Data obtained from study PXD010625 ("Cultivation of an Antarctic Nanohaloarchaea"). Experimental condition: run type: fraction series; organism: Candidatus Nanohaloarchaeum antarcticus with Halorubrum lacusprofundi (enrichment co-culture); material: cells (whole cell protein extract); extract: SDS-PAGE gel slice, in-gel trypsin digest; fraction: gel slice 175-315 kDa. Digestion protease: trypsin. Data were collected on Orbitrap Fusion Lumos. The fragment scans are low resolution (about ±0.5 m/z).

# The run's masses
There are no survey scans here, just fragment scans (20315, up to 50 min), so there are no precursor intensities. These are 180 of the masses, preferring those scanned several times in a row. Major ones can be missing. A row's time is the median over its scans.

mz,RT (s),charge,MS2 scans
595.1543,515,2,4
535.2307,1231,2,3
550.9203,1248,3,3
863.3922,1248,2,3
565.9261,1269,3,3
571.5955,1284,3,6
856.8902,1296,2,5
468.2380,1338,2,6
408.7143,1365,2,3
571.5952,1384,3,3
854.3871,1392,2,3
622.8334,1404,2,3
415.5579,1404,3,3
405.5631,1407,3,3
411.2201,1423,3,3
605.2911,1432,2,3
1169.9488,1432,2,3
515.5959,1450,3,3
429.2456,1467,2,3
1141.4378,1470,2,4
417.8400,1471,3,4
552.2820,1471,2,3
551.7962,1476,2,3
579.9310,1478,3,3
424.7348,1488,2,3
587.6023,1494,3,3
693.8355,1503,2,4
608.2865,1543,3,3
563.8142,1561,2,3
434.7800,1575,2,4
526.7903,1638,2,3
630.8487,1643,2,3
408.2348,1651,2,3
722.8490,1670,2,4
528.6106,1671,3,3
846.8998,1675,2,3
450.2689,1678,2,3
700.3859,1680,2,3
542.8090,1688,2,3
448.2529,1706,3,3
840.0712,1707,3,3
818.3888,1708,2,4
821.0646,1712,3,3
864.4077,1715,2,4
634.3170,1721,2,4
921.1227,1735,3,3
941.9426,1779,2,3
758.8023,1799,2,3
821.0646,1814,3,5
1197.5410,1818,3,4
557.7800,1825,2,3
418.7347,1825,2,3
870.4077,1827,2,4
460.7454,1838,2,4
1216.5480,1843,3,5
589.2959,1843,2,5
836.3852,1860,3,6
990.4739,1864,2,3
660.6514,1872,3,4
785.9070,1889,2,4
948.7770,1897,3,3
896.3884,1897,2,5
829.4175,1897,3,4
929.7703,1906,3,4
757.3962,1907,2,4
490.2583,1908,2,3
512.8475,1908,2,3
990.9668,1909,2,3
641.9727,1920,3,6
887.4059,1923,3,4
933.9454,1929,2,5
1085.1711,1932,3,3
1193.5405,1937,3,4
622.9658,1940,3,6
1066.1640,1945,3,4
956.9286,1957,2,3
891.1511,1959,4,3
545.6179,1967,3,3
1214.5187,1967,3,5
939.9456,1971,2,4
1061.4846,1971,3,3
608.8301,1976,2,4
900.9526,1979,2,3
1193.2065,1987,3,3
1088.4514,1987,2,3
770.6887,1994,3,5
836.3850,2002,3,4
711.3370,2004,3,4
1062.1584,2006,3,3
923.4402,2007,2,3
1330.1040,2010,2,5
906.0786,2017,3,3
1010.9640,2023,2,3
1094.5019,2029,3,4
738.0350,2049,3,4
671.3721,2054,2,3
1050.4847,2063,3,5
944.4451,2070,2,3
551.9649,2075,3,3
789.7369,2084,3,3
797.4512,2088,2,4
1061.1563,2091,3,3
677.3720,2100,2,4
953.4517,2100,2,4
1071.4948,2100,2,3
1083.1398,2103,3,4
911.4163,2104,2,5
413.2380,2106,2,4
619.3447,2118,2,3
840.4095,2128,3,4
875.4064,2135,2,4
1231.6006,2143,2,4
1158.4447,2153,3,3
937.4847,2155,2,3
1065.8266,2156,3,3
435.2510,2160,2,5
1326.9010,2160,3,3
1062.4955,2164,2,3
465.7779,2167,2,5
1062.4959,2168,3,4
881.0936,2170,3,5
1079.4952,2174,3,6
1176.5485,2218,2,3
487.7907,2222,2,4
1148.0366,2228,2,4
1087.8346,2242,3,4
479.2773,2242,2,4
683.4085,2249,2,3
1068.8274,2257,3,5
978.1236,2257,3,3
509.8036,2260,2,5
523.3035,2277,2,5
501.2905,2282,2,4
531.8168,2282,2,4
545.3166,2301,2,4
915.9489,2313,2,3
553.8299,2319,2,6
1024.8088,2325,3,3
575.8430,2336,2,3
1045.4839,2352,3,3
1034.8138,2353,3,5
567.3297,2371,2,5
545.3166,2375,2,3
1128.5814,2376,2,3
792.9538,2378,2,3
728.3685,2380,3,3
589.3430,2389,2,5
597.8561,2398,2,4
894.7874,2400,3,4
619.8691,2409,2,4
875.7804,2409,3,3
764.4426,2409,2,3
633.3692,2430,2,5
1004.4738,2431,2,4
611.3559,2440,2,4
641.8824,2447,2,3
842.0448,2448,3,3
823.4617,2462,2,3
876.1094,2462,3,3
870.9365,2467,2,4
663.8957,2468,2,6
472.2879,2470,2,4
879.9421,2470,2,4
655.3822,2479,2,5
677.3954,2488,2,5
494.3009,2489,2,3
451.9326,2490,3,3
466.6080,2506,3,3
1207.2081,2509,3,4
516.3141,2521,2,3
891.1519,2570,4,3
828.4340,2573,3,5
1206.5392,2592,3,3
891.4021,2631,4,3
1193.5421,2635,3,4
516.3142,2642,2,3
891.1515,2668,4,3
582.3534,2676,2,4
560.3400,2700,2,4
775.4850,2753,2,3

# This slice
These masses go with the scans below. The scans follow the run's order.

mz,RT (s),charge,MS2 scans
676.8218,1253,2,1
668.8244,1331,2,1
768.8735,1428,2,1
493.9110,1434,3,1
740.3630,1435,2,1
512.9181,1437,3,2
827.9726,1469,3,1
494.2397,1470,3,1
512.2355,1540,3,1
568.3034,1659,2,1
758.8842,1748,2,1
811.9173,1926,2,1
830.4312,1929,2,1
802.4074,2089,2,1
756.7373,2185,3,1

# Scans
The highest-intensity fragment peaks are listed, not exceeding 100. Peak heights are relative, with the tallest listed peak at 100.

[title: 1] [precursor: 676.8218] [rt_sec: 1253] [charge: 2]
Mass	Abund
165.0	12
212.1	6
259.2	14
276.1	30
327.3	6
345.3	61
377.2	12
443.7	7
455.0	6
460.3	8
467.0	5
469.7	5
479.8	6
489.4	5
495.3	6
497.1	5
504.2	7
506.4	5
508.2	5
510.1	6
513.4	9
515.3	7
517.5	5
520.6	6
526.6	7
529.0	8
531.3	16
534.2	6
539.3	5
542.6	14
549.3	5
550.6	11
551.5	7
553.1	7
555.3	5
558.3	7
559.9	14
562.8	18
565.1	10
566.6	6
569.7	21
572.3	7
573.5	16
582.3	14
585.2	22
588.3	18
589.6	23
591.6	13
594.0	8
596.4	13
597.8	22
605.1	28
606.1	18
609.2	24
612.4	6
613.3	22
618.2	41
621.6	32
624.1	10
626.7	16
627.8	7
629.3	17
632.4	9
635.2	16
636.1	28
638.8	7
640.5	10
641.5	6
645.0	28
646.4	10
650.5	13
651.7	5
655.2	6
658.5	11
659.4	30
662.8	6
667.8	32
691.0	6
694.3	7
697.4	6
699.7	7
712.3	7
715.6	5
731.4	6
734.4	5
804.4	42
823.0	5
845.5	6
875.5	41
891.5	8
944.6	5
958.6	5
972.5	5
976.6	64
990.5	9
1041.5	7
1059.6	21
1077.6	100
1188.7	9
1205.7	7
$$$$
Matched peaks: b2-NH3 at 259.2, b2 at 276.1, y3-H2O at 327.3, y3 at 345.3, b3 at 377.2, b4-H2O at 460.3, y5-H2O at 513.4, b5-H2O or y5 at 531.3, y11++ at 539.3, b5 at 549.3, y6 at 588.3, precursor-H2O++ at 667.8, y8 at 804.4, y9 at 875.5, b9-H2O at 891.5, y10-H2O at 958.6, y10 at 976.6, b10-H2O at 990.5, y11-H2O at 1059.6, y11 at 1077.6, y12 at 1205.7
Best hit: M(+15.99)QTTAESGSVPTK, confident, 99%

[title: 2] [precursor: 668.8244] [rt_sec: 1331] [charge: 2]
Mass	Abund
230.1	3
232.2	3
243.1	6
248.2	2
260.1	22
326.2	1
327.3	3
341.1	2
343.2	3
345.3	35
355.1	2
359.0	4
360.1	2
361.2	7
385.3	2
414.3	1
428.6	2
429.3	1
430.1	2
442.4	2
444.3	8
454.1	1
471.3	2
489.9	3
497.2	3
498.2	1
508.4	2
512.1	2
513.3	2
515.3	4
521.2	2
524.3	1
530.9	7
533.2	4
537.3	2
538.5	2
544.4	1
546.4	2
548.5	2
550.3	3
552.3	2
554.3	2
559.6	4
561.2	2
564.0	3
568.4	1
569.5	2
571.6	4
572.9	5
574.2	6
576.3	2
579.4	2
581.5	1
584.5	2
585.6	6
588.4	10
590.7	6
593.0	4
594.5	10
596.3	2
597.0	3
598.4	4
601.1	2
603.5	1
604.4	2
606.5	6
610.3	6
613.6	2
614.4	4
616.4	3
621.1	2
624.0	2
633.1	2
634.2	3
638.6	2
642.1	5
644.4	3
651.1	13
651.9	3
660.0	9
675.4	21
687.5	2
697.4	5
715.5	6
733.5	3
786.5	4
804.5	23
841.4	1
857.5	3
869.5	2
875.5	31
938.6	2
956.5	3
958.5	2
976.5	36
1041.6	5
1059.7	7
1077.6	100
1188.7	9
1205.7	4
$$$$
Against scan 1, this peptide measures about 15.99 Da lighter. The peaks in common include scan 1's y3, y6, y8, y9, y10, y11 and y12. Shifted by that mass: scan 1's b2 to 260.1, b3 to 361.2.
Matched peaks: a2 at 232.2, b2-NH3 at 243.1, y2 at 248.2, b2 at 260.1, y3-H2O at 327.3, b3-H2O at 343.2, y3 at 345.3, b3 at 361.2, y4 at 444.3, b5-H2O at 515.3, y6 at 588.4, y12-H2O++ at 594.5, b6-H2O at 644.4, precursor-H2O++ at 660.0, y7 at 675.4, y8-H2O at 786.5, y8 at 804.5, y9-H2O at 857.5, y9 at 875.5, y10-H2O at 958.5, y10 at 976.5, y11-H2O at 1059.7, y11 at 1077.6, y12-NH3 at 1188.7, y12 at 1205.7
Best hit: MQTTAESGSVPTK, confident, 99%

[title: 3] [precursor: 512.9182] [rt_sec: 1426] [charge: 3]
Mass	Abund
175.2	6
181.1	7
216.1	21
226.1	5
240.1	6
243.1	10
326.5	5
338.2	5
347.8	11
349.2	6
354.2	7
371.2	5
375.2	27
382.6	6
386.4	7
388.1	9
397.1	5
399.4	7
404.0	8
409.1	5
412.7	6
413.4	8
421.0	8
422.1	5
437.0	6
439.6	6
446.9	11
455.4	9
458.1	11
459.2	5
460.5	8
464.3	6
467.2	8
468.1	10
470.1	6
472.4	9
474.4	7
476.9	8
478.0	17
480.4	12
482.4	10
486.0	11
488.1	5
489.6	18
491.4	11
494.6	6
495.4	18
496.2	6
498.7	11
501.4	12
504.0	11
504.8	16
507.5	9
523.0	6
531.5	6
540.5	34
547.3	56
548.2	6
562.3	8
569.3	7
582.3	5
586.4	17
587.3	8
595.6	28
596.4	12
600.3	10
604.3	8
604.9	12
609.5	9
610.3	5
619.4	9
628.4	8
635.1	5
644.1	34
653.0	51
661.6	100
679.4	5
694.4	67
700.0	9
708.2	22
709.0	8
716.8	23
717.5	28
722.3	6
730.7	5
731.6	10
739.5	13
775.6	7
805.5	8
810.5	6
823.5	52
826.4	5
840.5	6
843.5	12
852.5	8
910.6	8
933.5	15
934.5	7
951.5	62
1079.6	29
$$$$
Matched peaks: y1 at 175.2, b2 at 216.1, y5++ at 347.8, y3 at 375.2, y8++ at 540.5, y4 at 547.3, y4 13C at 548.2, b5 at 586.4, b5 13C at 587.3, y9++ at 604.3, y10++ at 661.6, y5 at 694.4, y6-H2O at 805.5, y6 at 823.5, b7-NH3 at 826.4, b7 at 843.5, y7-H2O at 933.5, y7 at 951.5, y8 at 1079.6
Best hit: SQNQKQEFD(+57.02)SIR, leaning, 75% or none of these, doubtful, 25%

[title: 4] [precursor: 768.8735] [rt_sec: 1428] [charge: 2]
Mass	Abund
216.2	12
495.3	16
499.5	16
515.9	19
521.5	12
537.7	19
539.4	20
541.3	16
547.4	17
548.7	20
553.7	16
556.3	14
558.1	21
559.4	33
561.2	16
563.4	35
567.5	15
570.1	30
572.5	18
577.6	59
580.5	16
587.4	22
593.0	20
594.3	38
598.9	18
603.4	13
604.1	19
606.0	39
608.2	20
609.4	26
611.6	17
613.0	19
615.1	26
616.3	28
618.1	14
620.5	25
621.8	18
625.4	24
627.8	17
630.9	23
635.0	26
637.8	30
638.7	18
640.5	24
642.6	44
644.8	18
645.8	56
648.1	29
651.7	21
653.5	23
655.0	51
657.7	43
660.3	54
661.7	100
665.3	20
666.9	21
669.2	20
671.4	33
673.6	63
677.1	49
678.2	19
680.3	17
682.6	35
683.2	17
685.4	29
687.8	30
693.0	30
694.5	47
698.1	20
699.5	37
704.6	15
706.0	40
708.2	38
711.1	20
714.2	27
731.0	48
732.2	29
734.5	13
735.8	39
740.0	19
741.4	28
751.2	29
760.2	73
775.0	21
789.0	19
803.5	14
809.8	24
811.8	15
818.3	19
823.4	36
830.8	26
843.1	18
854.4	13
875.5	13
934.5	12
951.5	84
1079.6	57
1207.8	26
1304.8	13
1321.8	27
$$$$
Matched peaks: b2 at 216.2, y4 at 547.4, y10++ at 661.7, y5 at 694.5, precursor-H2O++ at 760.2, y6 at 823.4, y7 at 951.5, y8 at 1079.6, y9 at 1207.8, y10 at 1321.8
Best hit: SQNQKQEFD(+57.02)SIR, leaning, 70% or none of these, doubtful, 30%

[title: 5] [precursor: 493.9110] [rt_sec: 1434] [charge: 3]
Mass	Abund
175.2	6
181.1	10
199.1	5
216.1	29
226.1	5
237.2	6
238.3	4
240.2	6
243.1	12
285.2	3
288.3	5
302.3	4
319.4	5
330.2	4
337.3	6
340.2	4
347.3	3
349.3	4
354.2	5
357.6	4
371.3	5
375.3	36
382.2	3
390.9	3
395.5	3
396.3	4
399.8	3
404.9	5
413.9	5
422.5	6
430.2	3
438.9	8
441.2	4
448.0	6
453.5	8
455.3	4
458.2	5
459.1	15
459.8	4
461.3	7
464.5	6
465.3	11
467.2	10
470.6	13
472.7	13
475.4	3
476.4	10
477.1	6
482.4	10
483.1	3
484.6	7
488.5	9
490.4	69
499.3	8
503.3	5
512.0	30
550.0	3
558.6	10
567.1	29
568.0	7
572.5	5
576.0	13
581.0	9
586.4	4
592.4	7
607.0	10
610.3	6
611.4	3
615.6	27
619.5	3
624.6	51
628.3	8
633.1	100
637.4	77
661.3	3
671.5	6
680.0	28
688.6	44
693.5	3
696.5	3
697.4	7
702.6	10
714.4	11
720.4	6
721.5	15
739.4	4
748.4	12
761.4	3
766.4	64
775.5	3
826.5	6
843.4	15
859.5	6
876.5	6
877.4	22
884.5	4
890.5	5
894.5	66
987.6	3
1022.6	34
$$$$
Matched peaks: y1 at 175.2, b2-NH3 at 199.1, b2 at 216.1, y2 at 288.3, b3 at 330.2, y3 at 375.3, y7-H2O++ at 438.9, b4-NH3 at 441.2, b4 at 458.2, y11+++ at 465.3, y4 at 490.4, y8++ at 512.0, y9++ at 576.0, b5 at 586.4, y10++ at 633.1, y5 at 637.4, b6 at 714.4, y6-H2O at 748.4, y6 at 766.4, b7 at 843.4, y7-NH3 at 877.4, y7 at 894.5, y8 at 1022.6
Best hit: SQNQKQEFDSIR, confident, 99%

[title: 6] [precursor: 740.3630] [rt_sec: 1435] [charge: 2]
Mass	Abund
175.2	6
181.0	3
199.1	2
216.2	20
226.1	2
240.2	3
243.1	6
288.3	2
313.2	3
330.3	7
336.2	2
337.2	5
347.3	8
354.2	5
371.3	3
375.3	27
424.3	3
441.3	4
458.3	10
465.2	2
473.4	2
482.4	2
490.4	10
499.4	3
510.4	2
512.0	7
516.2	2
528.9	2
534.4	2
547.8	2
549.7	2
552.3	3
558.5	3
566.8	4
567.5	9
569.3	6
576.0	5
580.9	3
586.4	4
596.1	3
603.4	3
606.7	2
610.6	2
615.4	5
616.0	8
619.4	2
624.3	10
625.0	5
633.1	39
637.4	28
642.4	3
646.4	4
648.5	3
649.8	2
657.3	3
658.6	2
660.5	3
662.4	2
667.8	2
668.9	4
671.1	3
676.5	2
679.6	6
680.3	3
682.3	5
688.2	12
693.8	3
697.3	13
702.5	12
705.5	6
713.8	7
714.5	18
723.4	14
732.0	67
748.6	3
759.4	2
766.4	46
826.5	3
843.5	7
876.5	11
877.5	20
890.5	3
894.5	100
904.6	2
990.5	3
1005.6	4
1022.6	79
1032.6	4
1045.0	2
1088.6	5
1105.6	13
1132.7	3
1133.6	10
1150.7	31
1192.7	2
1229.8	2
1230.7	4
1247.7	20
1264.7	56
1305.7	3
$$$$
The same neutral mass as scan 5, in a different charge state and at about the same time. The peaks in common include scan 5's y2, y3, y4, y5, y6, y7, y8 and y10++.
Matched peaks: y1 at 175.2, b2-NH3 at 199.1, b2 at 216.2, y2 at 288.3, b3-NH3 at 313.2, b3 at 330.3, y3 at 375.3, b4-NH3 at 441.3, b4 at 458.3, y4-NH3 at 473.4, y4 at 490.4, b5-NH3 at 569.3, b5 at 586.4, y5-H2O at 619.4, y10++ at 633.1, y5 at 637.4, y11-H2O++ at 688.2, y11++ or b6-NH3 at 697.3, b6 at 714.5, y6 at 766.4, b7-NH3 at 826.5, b7 at 843.5, y7-H2O at 876.5, y7-NH3 at 877.5, y7 at 894.5, b8 at 990.5, y8-NH3 at 1005.6, y8 at 1022.6, b9-NH3 at 1088.6, b9 at 1105.6, y9-H2O at 1132.7, y9-NH3 at 1133.6, y9 at 1150.7, b10 at 1192.7, y10-NH3 at 1247.7, y10 at 1264.7, b11 at 1305.7
Best hit: SQNQKQEFDSIR, confident, 99%

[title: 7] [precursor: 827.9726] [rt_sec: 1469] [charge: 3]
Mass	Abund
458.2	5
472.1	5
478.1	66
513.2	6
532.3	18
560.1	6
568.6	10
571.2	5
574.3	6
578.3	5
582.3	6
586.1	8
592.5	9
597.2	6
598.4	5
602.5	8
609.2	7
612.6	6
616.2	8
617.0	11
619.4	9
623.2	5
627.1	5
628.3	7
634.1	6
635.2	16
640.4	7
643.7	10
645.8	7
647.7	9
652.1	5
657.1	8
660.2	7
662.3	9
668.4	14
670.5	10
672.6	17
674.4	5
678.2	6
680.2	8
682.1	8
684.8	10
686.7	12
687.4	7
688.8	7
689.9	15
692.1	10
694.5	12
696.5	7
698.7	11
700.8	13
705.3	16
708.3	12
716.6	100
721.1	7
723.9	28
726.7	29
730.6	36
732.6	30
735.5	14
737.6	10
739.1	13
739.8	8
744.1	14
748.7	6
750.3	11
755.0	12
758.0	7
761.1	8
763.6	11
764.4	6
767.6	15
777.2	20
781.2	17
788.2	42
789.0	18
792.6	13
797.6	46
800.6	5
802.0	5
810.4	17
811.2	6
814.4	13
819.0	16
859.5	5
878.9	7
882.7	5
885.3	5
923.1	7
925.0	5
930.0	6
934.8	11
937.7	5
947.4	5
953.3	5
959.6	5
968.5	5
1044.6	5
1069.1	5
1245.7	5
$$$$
Matched peaks: -
Best hit: no confident match

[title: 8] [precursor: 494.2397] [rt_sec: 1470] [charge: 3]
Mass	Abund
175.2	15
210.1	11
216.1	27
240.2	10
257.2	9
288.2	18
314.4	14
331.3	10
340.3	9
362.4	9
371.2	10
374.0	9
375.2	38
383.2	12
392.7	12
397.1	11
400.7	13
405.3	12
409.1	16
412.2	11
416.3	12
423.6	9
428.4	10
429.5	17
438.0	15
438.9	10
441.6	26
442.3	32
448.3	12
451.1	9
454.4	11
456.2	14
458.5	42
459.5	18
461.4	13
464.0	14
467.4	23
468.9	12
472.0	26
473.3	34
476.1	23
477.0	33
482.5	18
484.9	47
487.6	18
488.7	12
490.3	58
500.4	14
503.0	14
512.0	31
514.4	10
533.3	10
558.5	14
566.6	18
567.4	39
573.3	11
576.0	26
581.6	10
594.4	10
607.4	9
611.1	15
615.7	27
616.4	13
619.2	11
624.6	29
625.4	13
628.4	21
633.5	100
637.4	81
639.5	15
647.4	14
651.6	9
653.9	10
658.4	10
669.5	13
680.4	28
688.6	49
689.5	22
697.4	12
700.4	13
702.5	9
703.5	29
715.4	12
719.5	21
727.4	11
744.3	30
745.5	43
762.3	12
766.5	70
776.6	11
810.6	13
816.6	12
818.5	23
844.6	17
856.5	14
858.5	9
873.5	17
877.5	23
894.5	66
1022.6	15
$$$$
Compared with scan 6, the neutral mass is about 0.99 Da heavier. The peaks in common include scan 6's y2, y3, y4, y5, y6, y7, y8 and y10++.
Matched peaks: y1 at 175.2, b2 at 216.1, y2 at 288.2, y3 at 375.2, y4 at 490.3, y8++ at 512.0, y9++ at 576.0, y10++ at 633.5, y5 at 637.4, b11++ at 653.9, y11++ or b6-H2O at 697.4, b6 at 715.4, y6 at 766.5, y7 at 894.5, y8 at 1022.6
Best hit: SQN(+0.98)QKQEFDSIR, fairly confident, 90% or SQNQ(+0.98)KQEFDSIR, doubtful, 10%

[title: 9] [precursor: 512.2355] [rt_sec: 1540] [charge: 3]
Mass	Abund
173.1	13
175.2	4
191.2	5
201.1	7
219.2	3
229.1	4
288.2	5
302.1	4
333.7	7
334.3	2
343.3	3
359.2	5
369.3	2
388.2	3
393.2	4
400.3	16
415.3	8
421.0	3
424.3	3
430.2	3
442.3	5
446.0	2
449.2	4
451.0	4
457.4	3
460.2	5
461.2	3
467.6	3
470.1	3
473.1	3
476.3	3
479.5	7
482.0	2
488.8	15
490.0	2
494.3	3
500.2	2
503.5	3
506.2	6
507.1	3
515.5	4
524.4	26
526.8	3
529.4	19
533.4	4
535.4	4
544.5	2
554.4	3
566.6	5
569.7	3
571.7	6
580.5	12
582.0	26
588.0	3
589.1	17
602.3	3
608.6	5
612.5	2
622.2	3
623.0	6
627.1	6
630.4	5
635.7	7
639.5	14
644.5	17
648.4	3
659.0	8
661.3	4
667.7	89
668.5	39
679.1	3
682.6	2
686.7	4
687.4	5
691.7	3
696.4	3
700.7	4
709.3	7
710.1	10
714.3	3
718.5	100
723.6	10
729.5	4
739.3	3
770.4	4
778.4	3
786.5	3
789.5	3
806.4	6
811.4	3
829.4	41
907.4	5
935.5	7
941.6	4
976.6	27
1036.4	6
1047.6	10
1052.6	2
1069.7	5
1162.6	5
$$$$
Matched peaks: a2 at 173.1, y1 at 175.2, b2 at 201.1, y3 at 343.3, y4 at 400.3, y7++ at 415.3, y8++ at 488.8, y9++ at 524.4, y5 at 529.4, y10++ at 582.0, y11++ at 639.5, y6-H2O at 648.4, y12++ at 667.7, y13++ at 718.5, y7 at 829.4, y8 at 976.6, y9 at 1047.6, y10 at 1162.6
Best hit: VTGDDAFYHEGPAR, confident, 99%

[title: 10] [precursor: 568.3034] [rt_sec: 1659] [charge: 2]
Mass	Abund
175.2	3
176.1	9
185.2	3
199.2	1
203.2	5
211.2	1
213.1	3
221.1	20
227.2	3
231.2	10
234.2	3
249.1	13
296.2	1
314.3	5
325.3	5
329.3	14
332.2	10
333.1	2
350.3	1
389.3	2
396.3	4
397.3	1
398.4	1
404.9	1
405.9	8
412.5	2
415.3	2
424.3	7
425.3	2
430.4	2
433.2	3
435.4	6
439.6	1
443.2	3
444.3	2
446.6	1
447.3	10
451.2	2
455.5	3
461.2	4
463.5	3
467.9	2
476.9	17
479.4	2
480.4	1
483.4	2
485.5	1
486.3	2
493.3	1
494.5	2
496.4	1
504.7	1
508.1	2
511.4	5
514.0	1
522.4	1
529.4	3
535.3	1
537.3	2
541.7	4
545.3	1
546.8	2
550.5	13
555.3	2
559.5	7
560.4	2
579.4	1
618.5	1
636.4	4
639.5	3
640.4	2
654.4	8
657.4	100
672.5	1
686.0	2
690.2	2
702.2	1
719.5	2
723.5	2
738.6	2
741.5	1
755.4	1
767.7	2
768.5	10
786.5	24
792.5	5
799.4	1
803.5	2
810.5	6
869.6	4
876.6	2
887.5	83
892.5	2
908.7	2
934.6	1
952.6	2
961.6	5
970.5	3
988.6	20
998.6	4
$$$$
Matched peaks: a2 at 221.1, b2-H2O at 231.2, y2 at 234.2, b2 at 249.1, y6++ at 329.3, b3-H2O at 332.2, y4 at 447.3, a4 at 451.2, b4-H2O at 461.2, y6-H2O at 639.5, y6 at 657.4, y7-H2O at 768.5, y7 at 786.5, y8 at 887.5, y9-H2O at 970.5, y9 at 988.6
Best hit: FTTEPINVSK, confident, 99%

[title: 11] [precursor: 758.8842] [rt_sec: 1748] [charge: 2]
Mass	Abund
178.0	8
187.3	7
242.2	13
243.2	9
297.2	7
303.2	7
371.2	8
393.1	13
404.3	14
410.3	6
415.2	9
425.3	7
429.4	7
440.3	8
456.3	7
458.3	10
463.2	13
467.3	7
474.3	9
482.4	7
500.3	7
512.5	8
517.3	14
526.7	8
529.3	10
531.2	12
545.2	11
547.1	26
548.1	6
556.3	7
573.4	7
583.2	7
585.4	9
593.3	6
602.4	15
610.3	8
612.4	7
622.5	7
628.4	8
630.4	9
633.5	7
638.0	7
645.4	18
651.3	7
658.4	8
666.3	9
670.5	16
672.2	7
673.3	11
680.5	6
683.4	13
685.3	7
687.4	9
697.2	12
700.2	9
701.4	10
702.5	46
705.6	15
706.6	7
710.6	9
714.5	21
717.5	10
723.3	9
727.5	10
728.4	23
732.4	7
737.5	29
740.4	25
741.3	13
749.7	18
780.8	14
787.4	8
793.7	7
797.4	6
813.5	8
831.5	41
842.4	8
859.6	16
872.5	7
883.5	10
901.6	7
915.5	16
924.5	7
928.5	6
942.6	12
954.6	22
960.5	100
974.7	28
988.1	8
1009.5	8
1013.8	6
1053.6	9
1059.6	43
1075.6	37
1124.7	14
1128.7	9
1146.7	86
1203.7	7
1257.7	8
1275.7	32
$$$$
Matched peaks: b3 at 242.2, y3 at 303.2, b4 at 371.2, y4 at 404.3, b5-H2O at 440.3, b5 at 458.3, y5-NH3 at 500.3, y5 at 517.3, y6-NH3 at 628.4, y6 at 645.4, a7 at 658.4, y7 at 702.5, a8 at 787.4, b8-H2O at 797.4, y8-H2O at 813.5, y8 at 831.5, b9 at 872.5, y9 at 960.5, y10 at 1059.6, y11-H2O at 1128.7, y11 at 1146.7, a13 or y12-H2O at 1257.7, y12 at 1275.7
Best hit: GALESVEEGQITAGR, confident, 99%

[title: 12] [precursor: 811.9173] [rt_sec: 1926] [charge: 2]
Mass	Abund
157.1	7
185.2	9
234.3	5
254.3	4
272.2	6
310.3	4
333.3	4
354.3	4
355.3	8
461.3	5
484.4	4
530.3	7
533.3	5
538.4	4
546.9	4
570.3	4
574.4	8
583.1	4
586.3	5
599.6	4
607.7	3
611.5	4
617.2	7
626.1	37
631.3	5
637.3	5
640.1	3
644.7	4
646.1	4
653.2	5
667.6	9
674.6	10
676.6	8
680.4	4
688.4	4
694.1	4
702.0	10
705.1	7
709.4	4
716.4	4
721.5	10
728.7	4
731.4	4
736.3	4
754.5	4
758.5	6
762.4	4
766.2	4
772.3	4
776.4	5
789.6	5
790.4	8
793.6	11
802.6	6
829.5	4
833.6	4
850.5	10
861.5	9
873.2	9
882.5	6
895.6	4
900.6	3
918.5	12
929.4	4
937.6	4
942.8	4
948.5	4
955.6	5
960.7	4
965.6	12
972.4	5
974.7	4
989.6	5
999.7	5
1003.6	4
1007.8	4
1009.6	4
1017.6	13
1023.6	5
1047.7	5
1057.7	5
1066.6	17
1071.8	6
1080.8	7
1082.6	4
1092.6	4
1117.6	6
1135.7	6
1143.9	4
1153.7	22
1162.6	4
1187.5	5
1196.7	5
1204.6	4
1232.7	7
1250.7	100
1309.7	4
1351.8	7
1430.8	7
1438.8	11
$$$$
Matched peaks: b2 at 185.2, y2 at 234.3, b3-H2O at 254.3, b3 at 272.2, y3 at 333.3, b4-H2O at 355.3, y4 at 461.3, y5 at 574.4, y11++ at 626.1, y12-H2O++ at 667.6, y12++ at 676.6, y6 at 721.5, y7-NH3 at 833.6, y7 at 850.5, y8-NH3 at 948.5, y8 at 965.6, y9 at 1066.6, y10 at 1153.7, b11 at 1162.6, y11-H2O at 1232.7, y11 at 1250.7, y12 at 1351.8, y13 at 1438.8
Best hit: LASTPSTDEFLQVSK, confident, 99%

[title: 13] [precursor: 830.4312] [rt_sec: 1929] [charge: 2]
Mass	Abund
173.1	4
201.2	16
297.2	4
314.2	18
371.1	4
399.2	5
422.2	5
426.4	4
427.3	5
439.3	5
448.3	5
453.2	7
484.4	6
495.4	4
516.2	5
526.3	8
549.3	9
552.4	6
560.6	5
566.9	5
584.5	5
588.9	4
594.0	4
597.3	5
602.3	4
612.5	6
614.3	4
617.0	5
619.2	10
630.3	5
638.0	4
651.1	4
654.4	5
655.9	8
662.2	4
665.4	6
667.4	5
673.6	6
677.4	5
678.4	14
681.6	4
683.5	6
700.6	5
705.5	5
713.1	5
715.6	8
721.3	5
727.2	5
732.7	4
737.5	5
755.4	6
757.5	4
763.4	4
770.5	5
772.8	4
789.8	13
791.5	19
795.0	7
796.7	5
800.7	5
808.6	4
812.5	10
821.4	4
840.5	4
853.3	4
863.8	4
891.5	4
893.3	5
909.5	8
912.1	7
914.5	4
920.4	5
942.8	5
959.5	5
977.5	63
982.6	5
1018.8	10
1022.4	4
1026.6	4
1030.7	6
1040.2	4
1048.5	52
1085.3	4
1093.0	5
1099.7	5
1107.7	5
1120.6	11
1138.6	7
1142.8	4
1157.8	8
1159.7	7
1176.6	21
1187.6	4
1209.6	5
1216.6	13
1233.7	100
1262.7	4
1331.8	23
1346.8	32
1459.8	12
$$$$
Matched peaks: a2 at 173.1, b2 at 201.2, b3 at 314.2, b4 at 427.3, y4 at 448.3, b5 at 484.4, y5 at 549.3, a6 at 584.5, b6 at 612.5, y6 at 678.4, b7 at 683.5, y7 at 791.5, y8 at 920.4, y9-H2O at 959.5, y9 at 977.5, b10 at 982.6, y10 at 1048.5, y11 at 1176.6, y12-NH3 at 1216.6, y12 at 1233.7, y13 at 1346.8, y14 at 1459.8
Best hit: SILLGQAGEIETSEGR, confident, 99%

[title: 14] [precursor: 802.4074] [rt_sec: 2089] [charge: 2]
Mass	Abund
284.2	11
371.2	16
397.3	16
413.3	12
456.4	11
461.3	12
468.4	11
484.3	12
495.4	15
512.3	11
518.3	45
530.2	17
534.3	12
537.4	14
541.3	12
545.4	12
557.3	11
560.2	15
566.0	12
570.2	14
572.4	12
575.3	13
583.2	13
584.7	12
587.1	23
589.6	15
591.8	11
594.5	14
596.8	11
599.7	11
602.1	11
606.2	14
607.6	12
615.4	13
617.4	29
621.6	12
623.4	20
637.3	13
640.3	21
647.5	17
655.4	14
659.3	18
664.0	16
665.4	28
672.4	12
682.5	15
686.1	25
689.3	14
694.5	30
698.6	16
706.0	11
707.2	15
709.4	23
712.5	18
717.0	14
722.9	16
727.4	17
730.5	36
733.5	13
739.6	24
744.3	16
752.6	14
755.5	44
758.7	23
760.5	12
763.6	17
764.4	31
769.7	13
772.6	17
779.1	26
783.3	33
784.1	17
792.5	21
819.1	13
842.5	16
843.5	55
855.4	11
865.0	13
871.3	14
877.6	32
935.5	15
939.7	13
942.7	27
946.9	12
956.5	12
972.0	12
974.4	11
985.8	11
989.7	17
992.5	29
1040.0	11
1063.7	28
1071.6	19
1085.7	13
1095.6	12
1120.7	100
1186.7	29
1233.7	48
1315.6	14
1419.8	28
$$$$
Matched peaks: b4 at 371.2, a5 at 456.4, y4 at 461.3, b5 at 484.3, y5 at 518.3, b6 at 541.3, y12++ at 617.4, y6 at 665.4, b8-H2O at 709.4, b8 at 727.4, y7 at 764.4, y8 at 877.6, y9 at 992.5, y10 at 1063.7, y11 at 1120.7, y12 at 1233.7, y14 at 1419.8
Best hit: SPGELGADIVFGSAQR, confident, 99%

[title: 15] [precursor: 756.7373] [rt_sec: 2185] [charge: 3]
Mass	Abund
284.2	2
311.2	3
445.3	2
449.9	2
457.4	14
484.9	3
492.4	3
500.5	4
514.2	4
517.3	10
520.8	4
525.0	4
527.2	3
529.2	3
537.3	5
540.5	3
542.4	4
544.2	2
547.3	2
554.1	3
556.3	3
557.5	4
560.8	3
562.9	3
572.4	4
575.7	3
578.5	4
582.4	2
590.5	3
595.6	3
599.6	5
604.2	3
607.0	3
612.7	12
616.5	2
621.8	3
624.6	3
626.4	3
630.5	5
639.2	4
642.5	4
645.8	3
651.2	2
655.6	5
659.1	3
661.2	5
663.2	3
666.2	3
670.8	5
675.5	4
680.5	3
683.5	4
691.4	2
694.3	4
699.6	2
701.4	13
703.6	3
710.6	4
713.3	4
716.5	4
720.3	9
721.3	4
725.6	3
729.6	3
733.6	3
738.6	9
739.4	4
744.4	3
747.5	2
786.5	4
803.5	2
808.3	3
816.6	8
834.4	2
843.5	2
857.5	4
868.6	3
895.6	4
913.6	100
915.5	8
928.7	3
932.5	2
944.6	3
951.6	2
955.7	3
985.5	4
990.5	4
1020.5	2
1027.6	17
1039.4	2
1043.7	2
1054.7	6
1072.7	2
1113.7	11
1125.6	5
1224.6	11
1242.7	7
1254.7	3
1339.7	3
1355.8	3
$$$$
Matched peaks: y9++ at 457.4, y5 at 517.3, y12-H2O++ or b11-H2O++ at 612.7, y6 at 630.5, y7-H2O at 683.5, y7 at 701.4, b7 at 786.5, y8 at 816.6, y9 at 913.6, b9 at 1027.6, y11 at 1113.7, b11 at 1242.7, b12 at 1355.8
Best hit: VAWDKGEQIQSIPDAIGTALR, confident, 99%

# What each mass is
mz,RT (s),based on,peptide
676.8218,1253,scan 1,M(+15.99)QTTAESGSVPTK
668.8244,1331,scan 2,MQTTAESGSVPTK
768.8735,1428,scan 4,SQNQKQEFD(+57.02)SIR (uncertain)
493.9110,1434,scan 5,SQNQKQEFDSIR
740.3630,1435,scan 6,SQNQKQEFDSIR
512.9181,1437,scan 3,SQNQKQEFD(+57.02)SIR (uncertain)
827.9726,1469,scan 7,no label
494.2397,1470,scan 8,SQN(+0.98)QKQEFDSIR (site uncertain)
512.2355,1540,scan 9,VTGDDAFYHEGPAR
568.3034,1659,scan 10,FTTEPINVSK
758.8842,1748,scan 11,GALESVEEGQITAGR
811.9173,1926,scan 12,LASTPSTDEFLQVSK
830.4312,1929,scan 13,SILLGQAGEIETSEGR
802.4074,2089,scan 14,SPGELGADIVFGSAQR
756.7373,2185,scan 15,VAWDKGEQIQSIPDAIGTALR